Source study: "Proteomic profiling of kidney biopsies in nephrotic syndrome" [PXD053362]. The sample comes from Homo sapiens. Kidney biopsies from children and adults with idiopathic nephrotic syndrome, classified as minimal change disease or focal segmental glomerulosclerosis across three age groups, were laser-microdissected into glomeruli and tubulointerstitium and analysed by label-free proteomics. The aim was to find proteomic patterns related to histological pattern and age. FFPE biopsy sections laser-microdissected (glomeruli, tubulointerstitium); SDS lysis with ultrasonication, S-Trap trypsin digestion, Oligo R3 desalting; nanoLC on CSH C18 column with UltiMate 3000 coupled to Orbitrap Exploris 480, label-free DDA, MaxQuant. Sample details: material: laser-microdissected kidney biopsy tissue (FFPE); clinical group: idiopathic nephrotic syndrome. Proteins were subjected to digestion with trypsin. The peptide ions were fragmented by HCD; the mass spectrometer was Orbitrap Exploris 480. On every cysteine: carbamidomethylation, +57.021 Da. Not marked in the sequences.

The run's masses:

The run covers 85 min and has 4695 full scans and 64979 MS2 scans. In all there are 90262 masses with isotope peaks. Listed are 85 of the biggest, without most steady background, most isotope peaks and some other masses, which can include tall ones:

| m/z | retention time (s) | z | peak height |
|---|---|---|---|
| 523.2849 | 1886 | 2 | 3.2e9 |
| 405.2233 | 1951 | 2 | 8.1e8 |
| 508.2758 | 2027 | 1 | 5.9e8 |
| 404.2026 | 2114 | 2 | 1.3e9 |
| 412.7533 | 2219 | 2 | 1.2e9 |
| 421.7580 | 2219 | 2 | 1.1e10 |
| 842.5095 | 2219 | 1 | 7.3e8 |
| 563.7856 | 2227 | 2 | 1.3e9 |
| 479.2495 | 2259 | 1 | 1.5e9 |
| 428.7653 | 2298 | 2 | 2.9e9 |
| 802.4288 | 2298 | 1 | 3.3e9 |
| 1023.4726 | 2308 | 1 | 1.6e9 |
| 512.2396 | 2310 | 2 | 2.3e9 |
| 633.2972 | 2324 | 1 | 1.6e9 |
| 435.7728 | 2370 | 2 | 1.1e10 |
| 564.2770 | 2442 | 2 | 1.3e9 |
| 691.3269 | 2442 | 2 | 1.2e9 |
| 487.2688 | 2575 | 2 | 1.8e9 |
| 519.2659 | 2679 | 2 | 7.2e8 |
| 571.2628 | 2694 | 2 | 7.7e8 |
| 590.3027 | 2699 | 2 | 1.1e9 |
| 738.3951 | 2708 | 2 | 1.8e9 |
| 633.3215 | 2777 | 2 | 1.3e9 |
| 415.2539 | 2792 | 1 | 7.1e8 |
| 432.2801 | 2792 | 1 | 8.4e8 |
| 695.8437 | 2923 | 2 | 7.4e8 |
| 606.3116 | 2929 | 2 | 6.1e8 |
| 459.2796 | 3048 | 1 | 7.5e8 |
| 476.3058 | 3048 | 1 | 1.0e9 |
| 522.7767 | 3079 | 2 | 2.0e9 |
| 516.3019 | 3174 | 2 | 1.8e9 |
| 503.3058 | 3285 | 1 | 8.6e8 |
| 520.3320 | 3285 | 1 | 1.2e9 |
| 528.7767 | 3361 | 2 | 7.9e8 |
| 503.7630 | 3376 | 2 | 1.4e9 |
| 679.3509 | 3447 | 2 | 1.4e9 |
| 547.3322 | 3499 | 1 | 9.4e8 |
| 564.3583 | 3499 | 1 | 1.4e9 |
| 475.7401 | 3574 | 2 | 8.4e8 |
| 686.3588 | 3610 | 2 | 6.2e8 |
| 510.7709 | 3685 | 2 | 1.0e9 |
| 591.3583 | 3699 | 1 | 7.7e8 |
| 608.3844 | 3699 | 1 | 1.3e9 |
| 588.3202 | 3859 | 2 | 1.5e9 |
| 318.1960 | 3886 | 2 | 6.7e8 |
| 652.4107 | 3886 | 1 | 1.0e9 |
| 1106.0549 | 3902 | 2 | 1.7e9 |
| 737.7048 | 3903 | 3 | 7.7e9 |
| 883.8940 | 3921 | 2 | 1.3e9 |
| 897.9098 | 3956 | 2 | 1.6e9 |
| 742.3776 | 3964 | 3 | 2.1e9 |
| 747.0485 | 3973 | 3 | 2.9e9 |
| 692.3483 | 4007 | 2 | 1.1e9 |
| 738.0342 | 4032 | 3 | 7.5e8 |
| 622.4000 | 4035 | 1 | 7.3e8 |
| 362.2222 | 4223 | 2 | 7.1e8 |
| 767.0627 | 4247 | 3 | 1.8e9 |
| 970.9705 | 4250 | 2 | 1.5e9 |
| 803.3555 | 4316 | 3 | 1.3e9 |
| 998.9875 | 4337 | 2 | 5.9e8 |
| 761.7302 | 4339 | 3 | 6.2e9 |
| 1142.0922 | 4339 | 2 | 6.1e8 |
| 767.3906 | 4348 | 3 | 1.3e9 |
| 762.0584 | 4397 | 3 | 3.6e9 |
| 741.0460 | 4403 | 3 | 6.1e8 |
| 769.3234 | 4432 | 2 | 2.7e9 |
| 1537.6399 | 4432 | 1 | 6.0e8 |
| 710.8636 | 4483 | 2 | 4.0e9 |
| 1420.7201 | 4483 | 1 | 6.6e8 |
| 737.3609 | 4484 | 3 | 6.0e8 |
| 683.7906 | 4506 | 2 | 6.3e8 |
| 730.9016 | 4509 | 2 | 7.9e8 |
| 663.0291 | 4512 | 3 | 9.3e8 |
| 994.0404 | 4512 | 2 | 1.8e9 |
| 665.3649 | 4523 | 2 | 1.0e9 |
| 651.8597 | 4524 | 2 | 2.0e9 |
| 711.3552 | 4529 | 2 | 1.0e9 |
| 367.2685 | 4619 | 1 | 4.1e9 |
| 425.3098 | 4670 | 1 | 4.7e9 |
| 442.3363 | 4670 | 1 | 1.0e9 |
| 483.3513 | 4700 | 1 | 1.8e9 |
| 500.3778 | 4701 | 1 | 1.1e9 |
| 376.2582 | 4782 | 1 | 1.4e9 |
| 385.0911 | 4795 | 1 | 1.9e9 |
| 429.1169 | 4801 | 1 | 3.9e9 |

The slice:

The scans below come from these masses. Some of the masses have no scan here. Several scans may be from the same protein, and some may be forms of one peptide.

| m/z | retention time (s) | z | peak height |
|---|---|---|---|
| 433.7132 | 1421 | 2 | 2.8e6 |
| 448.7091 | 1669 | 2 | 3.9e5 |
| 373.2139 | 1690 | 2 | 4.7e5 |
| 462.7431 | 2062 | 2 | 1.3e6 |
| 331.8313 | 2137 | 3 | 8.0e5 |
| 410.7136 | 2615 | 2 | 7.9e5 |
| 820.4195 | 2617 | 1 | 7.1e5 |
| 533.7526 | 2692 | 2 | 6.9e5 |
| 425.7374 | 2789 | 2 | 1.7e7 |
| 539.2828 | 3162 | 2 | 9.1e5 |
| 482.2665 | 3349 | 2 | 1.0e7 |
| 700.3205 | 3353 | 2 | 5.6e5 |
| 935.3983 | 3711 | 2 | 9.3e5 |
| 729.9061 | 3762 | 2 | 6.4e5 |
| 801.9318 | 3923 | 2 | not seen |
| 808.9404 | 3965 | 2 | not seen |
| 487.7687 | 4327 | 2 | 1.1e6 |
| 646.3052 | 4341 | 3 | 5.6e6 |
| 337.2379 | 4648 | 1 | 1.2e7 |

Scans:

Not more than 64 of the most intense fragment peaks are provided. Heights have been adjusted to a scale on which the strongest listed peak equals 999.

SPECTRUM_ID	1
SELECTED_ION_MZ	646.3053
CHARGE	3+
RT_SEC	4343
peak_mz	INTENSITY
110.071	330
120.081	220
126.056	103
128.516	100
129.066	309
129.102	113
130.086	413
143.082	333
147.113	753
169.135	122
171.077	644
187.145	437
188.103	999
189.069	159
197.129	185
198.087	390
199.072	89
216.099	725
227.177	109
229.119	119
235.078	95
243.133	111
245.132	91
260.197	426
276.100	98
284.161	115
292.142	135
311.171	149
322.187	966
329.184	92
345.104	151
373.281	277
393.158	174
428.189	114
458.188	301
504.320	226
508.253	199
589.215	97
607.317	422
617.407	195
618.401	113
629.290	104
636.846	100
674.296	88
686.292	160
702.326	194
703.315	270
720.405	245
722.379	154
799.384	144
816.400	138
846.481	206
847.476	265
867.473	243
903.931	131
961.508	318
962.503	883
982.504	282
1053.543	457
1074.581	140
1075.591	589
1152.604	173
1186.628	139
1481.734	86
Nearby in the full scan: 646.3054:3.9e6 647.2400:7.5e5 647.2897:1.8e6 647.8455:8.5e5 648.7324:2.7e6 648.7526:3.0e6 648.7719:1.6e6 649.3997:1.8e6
Rank 1: MGSM(ox)APGHVADFLVADFR (prob. 0.75); or MGSMAP(ox)GHVADFLVADFR (prob. 0.20)
Fragment assignments, taking the likeliest candidate: 322.187 (y2) | 508.253 (y4) | 607.317 (y5) | 720.405 (y6) | 867.473 (y7) | 982.504 (y8) | 1053.543 (y9) | 1152.604 (y10) | 722.379 (y13++) | 189.069 (b2) | 276.100 (b3) | 393.158 (b8++) | 292.142 (internal PGH) | 110.071 (imm. H) | 120.081 (imm. F)

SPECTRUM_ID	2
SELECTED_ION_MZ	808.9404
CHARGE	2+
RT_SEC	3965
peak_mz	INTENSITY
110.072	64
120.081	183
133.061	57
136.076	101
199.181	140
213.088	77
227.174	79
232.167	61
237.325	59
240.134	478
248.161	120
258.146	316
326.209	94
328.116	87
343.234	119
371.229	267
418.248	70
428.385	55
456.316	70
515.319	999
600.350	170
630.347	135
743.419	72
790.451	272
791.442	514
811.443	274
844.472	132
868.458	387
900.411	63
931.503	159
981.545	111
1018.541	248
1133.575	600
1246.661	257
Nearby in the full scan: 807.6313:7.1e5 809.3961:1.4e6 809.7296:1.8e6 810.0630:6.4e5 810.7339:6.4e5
Rank 1: none found

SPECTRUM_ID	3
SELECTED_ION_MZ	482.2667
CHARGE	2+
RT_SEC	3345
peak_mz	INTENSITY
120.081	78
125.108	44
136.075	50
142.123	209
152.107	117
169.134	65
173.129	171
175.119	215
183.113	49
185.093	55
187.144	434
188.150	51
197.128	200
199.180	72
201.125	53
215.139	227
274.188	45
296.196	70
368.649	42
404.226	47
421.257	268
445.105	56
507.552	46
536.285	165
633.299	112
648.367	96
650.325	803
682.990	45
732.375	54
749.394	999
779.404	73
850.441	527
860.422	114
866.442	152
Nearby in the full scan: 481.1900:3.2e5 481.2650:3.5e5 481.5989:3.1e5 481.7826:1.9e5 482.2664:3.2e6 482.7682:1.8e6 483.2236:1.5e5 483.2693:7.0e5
Rank 1: LTVNDFVR (prob. 0.99)
Fragment assignments: 175.119 (y1) | 274.188 (y2) | 421.257 (y3) | 536.285 (y4) | 650.325 (y5) | 749.394 (y6) | 850.441 (y7) | 215.139 (b2) | 404.226 (y3-NH3) | 633.299 (y5-NH3) | 732.375 (y6-NH3) | 197.128 (b2-H2O) | 296.196 (b3-H2O) | 187.144 (a2) | 173.129 (internal TV-CO) | 183.113 (internal TV-H2O) | 201.125 (internal TV) | 120.081 (imm. F) | 188.150 (a2 isotope)

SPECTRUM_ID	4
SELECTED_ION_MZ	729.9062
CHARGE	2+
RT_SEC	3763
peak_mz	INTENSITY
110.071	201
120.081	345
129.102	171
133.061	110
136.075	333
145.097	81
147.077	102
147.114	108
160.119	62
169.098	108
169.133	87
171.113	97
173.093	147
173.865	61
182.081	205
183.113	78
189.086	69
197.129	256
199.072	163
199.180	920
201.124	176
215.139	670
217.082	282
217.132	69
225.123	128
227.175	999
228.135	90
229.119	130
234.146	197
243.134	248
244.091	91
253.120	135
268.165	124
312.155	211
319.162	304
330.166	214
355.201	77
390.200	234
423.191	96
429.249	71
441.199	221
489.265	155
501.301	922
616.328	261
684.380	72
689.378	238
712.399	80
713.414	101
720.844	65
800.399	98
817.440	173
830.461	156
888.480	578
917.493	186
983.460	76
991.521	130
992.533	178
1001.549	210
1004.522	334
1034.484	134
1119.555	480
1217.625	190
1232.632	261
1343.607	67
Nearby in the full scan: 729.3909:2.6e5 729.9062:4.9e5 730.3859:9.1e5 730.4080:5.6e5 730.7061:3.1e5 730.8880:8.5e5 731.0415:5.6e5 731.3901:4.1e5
Rank 1: LLIDSSTIDPAVSK (prob. 0.99)
Fragment assignments: 147.114 (y1) | 234.146 (y2) | 501.301 (y5) | 616.328 (y6) | 830.461 (y8) | 917.493 (y9) | 1004.522 (y10) | 1119.555 (y11) | 1232.632 (y12) | 227.175 (b2) | 129.102 (y1-H2O) | 712.399 (b7-H2O) | 199.180 (a2) | 268.165 (internal PAV) | 312.155 (internal TID-H2O) | 330.166 (internal TID)

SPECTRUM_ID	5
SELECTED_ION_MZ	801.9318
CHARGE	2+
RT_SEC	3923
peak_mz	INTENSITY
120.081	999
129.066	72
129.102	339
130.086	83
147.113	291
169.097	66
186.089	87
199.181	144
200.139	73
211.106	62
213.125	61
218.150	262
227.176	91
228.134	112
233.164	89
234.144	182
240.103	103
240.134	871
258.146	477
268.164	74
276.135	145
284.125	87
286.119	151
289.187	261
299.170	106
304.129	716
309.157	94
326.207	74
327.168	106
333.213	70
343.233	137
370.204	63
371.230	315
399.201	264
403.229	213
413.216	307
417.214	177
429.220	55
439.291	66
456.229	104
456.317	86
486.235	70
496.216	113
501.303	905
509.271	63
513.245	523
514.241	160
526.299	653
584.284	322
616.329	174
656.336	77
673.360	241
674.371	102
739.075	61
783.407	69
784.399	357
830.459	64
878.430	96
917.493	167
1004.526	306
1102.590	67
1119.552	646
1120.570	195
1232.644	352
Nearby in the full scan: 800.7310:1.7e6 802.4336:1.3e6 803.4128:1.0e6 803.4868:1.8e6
Relative to scan 4, the neutral mass is about 144.05 Da heavier. The peaks in common include that scan's y2, y5, y6, y8, y9, y10, y11 and y12. Shifted by that mass: that scan's b2 to 371.230 (b4 here).
Rank 1: GSLLIDSSTIDPAVSK (prob. 0.99)
Fragment assignments: 147.113 (y1) | 234.144 (y2) | 333.213 (y3) | 501.303 (y5) | 616.329 (y6) | 830.459 (y8) | 917.493 (y9) | 1004.526 (y10) | 1119.552 (y11) | 1232.644 (y12) | 673.360 (y13++) | 258.146 (b3) | 371.230 (b4) | 129.102 (y1-H2O) | 130.086 (y1-NH3) | 240.134 (b3-H2O) | 343.233 (a4) | 268.164 (internal PAV) | 284.125 (internal DPA)

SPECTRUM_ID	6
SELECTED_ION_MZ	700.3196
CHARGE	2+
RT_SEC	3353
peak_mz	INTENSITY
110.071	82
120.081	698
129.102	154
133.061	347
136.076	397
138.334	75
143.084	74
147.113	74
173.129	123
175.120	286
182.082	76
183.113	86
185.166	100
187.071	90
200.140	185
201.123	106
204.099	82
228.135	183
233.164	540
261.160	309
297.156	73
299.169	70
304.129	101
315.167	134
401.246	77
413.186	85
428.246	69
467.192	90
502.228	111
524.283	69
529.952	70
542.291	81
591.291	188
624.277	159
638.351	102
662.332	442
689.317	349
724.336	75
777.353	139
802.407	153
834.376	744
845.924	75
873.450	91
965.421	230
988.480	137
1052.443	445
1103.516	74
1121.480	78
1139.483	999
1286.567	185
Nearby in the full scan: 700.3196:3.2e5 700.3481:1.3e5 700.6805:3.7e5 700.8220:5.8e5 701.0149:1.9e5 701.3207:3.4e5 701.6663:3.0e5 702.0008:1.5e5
Rank 1: IFSSMGDAGEMVR (prob. 0.99)
Fragment assignments: 175.120 (y1) | 591.291 (y5) | 662.332 (y6) | 777.353 (y7) | 834.376 (y8) | 965.421 (y9) | 1052.443 (y10) | 1139.483 (y11) | 1286.567 (y12) | 261.160 (b2) | 1121.480 (y11-H2O) | 233.164 (a2) | 187.071 (internal DA) | 120.081 (imm. F)

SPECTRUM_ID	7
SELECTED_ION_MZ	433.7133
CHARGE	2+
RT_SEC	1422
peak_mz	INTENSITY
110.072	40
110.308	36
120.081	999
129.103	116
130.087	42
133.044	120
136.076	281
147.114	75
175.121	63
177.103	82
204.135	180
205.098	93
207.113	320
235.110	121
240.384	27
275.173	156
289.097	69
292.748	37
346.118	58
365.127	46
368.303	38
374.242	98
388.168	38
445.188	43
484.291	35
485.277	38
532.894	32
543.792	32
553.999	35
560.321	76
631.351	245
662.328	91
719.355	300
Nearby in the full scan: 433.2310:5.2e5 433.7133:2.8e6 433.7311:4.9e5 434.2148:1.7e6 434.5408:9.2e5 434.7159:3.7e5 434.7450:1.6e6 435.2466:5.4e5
Rank 1: FGCQVAGK (prob. 0.99)
Fragment assignments: 147.114 (y1) | 204.135 (y2) | 275.173 (y3) | 374.242 (y4) | 662.328 (y6) | 719.355 (y7) | 205.098 (b2) | 365.127 (b3) | 129.103 (y1-H2O) | 130.087 (y1-NH3) | 485.277 (y5-NH3) | 177.103 (a2) | 289.097 (internal CQ) | 346.118 (internal GCQ) | 388.168 (internal CQV) | 445.188 (internal GCQV) | 120.081 (imm. F) | 133.044 (imm. C(cam))

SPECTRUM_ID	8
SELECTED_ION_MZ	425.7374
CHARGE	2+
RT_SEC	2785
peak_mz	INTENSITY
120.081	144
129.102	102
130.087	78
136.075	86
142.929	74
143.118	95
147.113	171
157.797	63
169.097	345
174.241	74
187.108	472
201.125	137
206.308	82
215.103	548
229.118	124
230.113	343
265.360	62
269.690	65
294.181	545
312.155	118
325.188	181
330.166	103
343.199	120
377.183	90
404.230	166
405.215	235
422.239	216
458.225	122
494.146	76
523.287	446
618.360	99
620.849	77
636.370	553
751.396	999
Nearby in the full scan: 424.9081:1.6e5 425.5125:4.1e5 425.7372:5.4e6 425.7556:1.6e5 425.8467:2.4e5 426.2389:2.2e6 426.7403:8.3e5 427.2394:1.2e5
Rank 1: VDLTQFK (prob. 0.99)
Fragment assignments: 147.113 (y1) | 294.181 (y2) | 422.239 (y3) | 523.287 (y4) | 636.370 (y5) | 751.396 (y6) | 215.103 (b2) | 129.102 (y1-H2O) | 130.087 (y1-NH3) | 404.230 (y3-H2O) | 405.215 (y3-NH3) | 618.360 (y5-H2O) | 187.108 (a2) | 201.125 (internal DL-CO) | 229.118 (internal DL) | 230.113 (internal TQ) | 312.155 (internal DLT-H2O) | 325.188 (internal LTQ-H2O) | 330.166 (internal DLT) | 343.199 (internal LTQ) | 377.183 (internal TQF) | 458.225 (internal DLTQ) | 120.081 (imm. F)

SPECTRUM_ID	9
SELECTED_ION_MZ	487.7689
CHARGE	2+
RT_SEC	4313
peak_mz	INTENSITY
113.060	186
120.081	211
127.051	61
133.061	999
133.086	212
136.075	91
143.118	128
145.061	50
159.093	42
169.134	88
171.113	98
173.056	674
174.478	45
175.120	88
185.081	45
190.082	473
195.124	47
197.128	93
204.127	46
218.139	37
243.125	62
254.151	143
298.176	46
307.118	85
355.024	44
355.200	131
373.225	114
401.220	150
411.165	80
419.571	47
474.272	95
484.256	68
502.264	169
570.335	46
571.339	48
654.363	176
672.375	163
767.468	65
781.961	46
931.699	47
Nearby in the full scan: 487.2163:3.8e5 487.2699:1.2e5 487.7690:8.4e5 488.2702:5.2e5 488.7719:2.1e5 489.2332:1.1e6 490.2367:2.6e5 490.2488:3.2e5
Rank 1: TPVGFIGLGN (prob. 0.99)
Fragment assignments: 133.061 (y1) | 190.082 (y2) | 298.176 (b3) | 355.200 (b4) | 502.264 (b5) | 672.375 (b7) | 173.056 (y2-NH3) | 484.256 (b5-H2O) | 654.363 (b7-H2O) | 171.113 (a2) | 474.272 (a5) | 169.134 (internal PV-CO) | 197.128 (internal PV) | 254.151 (internal PVG) | 401.220 (internal PVGF) | 120.081 (imm. F)

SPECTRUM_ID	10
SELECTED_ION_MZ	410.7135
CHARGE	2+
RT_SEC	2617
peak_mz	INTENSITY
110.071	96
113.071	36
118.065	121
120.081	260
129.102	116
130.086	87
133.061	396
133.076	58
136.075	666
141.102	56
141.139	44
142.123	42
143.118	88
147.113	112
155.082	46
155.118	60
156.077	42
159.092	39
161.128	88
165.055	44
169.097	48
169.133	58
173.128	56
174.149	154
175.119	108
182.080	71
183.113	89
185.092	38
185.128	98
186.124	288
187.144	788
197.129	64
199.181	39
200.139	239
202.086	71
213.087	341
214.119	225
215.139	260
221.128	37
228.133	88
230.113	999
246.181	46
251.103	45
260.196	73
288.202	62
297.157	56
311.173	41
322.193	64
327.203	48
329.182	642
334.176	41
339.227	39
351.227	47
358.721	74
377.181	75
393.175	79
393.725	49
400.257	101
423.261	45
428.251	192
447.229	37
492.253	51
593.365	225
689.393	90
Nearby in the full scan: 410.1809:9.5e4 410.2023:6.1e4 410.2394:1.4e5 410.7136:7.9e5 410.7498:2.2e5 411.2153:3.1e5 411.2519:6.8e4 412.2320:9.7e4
Rank 1: TINVYPN (prob. 0.95)
Fragment assignments: 133.061 (y1) | 230.113 (y2) | 393.175 (y3) | 215.139 (b2) | 329.182 (b3) | 428.251 (b4) | 213.087 (y2-NH3) | 197.129 (b2-H2O) | 311.173 (b3-H2O) | 187.144 (a2) | 400.257 (a4) | 186.124 (internal NV-CO) | 200.139 (internal IN-CO) | 214.119 (internal NV) | 228.133 (internal IN) | 327.203 (internal INV) | 377.181 (internal NVY) | 136.075 (imm. Y)

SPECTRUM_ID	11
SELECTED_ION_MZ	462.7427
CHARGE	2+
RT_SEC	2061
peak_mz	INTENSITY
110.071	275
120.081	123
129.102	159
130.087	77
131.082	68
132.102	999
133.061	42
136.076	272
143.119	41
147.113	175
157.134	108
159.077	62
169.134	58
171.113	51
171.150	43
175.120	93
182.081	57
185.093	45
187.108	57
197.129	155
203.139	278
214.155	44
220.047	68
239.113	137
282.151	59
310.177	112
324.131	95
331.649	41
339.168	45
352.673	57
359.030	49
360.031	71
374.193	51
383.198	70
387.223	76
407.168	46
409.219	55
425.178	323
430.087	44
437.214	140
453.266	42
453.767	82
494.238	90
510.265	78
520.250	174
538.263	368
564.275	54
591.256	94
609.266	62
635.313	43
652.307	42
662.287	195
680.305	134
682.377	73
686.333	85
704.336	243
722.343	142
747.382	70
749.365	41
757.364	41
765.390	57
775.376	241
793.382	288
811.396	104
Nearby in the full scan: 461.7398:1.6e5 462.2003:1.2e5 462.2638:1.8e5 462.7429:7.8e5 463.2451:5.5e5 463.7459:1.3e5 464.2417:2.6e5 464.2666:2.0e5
Rank 1: IGEHTPSAL (prob. 0.99)
Fragment assignments: 132.102 (y1) | 203.139 (y2) | 387.223 (y4) | 811.396 (y8) | 171.113 (b2) | 437.214 (b4) | 538.263 (b5) | 635.313 (b6) | 722.343 (b7) | 793.382 (b8) | 520.250 (b5-H2O) | 704.336 (b7-H2O) | 352.673 (b7-H2O++) | 775.376 (b8-H2O) | 143.119 (a2) | 409.219 (a4) | 510.265 (a5) | 765.390 (a8) | 131.082 (internal SA-CO) | 159.077 (internal SA) | 185.093 (internal PS) | 239.113 (internal HT) | 324.131 (internal GEH) | 425.178 (internal GEHT) | 110.071 (imm. H)

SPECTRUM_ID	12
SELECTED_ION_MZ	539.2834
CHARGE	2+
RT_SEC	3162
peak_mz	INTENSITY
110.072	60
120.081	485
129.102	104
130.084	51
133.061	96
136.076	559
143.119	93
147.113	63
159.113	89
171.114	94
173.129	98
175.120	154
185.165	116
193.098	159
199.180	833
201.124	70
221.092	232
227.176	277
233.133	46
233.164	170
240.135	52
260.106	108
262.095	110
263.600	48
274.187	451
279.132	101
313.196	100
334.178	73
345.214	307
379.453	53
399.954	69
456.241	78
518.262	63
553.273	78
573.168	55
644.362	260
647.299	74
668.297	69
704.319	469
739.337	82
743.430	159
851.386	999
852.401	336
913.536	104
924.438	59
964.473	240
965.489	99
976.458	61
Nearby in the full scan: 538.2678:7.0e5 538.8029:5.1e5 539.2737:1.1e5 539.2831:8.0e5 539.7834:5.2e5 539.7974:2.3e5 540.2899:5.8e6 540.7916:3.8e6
Rank 1: ILFGEEDVR (prob. 0.99)
Fragment assignments: 175.120 (y1) | 274.187 (y2) | 518.262 (y4) | 647.299 (y5) | 704.319 (y6) | 851.386 (y7) | 964.473 (y8) | 227.176 (b2) | 199.180 (a2) | 120.081 (imm. F)

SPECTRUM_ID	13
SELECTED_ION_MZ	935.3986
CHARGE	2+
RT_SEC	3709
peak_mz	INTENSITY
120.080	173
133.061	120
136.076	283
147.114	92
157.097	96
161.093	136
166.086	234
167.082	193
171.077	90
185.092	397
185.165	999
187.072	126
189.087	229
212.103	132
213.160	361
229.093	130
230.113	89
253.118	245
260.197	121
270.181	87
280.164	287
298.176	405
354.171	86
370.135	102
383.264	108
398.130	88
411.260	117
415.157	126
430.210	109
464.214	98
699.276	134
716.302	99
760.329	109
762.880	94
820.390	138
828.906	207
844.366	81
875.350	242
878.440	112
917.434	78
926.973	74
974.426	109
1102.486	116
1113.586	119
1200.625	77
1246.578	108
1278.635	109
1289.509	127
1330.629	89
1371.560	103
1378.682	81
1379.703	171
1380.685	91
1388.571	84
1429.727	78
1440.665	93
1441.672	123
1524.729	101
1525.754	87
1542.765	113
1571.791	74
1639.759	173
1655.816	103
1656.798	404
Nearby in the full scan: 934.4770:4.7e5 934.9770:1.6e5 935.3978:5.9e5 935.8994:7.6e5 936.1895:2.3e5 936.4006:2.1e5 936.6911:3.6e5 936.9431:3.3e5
Rank 1: GENNPGFQNTDDVQTSF (prob. 0.99)
Fragment assignments: 166.086 (y1) | 253.118 (y2) | 354.171 (y3) | 187.072 (b2) | 415.157 (b4) | 716.302 (b7) | 844.366 (b8) | 1289.509 (b12) | 1388.571 (b13) | 464.214 (y4-H2O) | 398.130 (b4-NH3) | 699.276 (b7-NH3) | 1371.560 (b13-NH3) | 120.080 (imm. F)

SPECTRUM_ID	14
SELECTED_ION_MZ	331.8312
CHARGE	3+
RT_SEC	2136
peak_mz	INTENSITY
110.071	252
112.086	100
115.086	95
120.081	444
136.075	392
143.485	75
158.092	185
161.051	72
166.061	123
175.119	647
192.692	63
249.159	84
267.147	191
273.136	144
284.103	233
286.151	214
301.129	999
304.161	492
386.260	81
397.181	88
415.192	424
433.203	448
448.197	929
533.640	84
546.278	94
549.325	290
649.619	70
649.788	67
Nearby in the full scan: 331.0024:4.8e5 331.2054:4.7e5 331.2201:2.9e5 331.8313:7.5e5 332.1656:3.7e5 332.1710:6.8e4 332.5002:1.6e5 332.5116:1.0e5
Rank 1: YHFLEER (prob. 0.99)
Fragment assignments: 175.119 (y1) | 304.161 (y2) | 433.203 (y3) | 301.129 (b2) | 448.197 (b3) | 158.092 (y1-NH3) | 286.151 (y2-H2O) | 415.192 (y3-H2O) | 273.136 (a2) | 110.071 (imm. H) | 112.086 (imm. R-NH3) | 120.081 (imm. F) | 136.075 (imm. Y)

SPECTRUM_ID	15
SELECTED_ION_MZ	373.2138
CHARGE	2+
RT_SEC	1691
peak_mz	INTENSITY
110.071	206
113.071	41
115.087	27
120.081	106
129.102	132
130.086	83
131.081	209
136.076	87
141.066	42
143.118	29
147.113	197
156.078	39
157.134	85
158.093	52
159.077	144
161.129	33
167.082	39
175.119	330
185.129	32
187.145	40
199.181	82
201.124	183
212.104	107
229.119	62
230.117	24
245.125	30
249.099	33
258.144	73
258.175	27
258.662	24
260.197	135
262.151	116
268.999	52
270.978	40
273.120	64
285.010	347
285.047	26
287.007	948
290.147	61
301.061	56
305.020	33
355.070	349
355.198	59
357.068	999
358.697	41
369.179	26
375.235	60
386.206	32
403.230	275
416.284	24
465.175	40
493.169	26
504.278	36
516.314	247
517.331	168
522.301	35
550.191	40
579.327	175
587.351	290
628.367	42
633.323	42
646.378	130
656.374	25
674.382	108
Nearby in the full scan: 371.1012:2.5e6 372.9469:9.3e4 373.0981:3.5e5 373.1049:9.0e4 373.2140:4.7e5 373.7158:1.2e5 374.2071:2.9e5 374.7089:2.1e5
Rank 1: ASALIDR (prob. 0.99)
Fragment assignments: 175.119 (y1) | 290.147 (y2) | 403.230 (y3) | 516.314 (y4) | 258.662 (y4++) | 587.351 (y5) | 674.382 (y6) | 159.077 (b2) | 230.117 (b3) | 158.093 (y1-NH3) | 273.120 (y2-NH3) | 386.206 (y3-NH3) | 656.374 (y6-H2O) | 141.066 (b2-H2O) | 212.104 (b3-H2O) | 131.081 (a2)

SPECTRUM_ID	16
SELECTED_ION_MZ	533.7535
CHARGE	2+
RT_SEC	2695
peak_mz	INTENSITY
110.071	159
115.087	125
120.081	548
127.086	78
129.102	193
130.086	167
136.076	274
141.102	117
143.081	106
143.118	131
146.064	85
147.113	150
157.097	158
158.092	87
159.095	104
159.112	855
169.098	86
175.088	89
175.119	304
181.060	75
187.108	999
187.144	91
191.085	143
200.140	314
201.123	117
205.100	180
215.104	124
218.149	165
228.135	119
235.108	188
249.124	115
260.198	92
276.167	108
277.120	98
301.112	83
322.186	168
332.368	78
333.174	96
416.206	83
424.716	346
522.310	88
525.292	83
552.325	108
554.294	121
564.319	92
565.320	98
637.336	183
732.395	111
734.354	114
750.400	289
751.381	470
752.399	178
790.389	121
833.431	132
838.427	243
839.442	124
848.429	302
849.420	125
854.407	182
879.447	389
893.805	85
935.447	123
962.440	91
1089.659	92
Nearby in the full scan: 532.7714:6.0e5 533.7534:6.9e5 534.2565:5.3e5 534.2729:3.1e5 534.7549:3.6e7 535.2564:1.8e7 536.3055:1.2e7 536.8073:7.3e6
Rank 1: MSPNDFVTR (prob. 0.99)
Fragment assignments: 175.119 (y1) | 276.167 (y2) | 522.310 (y4) | 637.336 (y5) | 751.381 (y6) | 848.429 (y7) | 424.716 (y7++) | 935.447 (y8) | 158.092 (y1-NH3) | 734.354 (y6-NH3) | 416.206 (y7-NH3++) | 191.085 (a2) | 120.081 (imm. F)

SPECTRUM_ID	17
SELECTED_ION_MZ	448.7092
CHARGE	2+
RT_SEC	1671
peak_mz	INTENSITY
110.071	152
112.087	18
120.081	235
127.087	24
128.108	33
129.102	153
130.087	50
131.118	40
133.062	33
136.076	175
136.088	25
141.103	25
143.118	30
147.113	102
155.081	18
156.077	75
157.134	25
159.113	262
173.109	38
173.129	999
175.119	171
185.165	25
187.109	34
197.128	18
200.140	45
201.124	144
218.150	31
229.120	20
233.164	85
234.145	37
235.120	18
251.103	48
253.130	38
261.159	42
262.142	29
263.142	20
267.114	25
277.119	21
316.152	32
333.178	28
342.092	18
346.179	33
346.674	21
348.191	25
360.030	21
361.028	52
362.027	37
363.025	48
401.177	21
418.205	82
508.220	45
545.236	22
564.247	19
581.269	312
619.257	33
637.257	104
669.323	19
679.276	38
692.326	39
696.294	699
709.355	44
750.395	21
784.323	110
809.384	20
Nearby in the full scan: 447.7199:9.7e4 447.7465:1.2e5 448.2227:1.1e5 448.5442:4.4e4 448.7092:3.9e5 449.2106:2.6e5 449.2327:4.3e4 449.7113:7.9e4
Rank 1: SLDYNER (prob. 0.98)
Fragment assignments: 175.119 (y1) | 418.205 (y3) | 581.269 (y4) | 696.294 (y5) | 809.384 (y6) | 201.124 (b2) | 316.152 (b3) | 401.177 (y3-NH3) | 564.247 (y4-NH3) | 679.276 (y5-NH3) | 173.129 (a2) | 229.120 (internal LD) | 112.087 (imm. R-NH3) | 136.076 (imm. Y)

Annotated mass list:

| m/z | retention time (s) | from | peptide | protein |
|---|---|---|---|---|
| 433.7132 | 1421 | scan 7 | FGCQVAGK | KHK |
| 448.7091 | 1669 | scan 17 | SLDYNER | ACE2 |
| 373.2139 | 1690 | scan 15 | ASALIDR | EPB41L3 (or a close relative) |
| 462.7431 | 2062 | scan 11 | IGEHTPSAL | ALDOA |
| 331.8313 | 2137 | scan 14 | YHFLEER | NARS2 |
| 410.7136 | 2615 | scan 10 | TINVYPN | NDUFB4 |
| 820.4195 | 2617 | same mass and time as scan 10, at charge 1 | TINVYPN | NDUFB4 |
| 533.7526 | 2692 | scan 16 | MSPNDFVTR | SLC25A13 |
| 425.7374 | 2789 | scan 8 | VDLTQFK | KHK |
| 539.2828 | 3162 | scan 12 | ILFGEEDVR | ACE2 |
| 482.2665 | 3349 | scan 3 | LTVNDFVR | SLC25A13 (or a close relative) |
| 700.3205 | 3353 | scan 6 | IFSSMGDAGEMVR | TLN1 (or a close relative) |
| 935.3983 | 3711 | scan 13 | GENNPGFQNTDDVQTSF | ACE2 |
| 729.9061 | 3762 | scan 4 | LLIDSSTIDPAVSK | HIBADH |
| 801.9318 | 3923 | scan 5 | GSLLIDSSTIDPAVSK | HIBADH |
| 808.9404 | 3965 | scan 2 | unlabelled | - |
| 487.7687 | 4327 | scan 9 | TPVGFIGLGN | HIBADH |
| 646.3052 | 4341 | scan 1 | MGSM(ox)APGHVADFLVADFR (site uncertain) | KHK |
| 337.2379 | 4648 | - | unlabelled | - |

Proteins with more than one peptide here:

- Scans 1, 7 and 8: 3 peptides of Ketohexokinase (KHK, P50053). These scans cover residues 60-77, 128-134 and 280-287 of its 298 residues.
- Scans 3 and 16: 2 peptides of Electrogenic aspartate/glutamate antiporter SLC25A13, mitochondrial (SLC25A13, Q9UJS0). These scans cover residues 35-43 and 409-416 of its 675 residues. 1 of the peptides could also come from a close relative.
- Scans 4, 5 and 9: 3 peptides of 3-hydroxyisobutyrate dehydrogenase, mitochondrial (HIBADH, P31937). These scans cover residues 40-49 and 126-141 of its 336 residues.
- Scans 12, 13 and 17: 3 peptides of Angiotensin-converting enzyme 2 (ACE2, Q9BYF1). These scans cover residues 155-161, 663-671 and 789-805 of its 805 residues.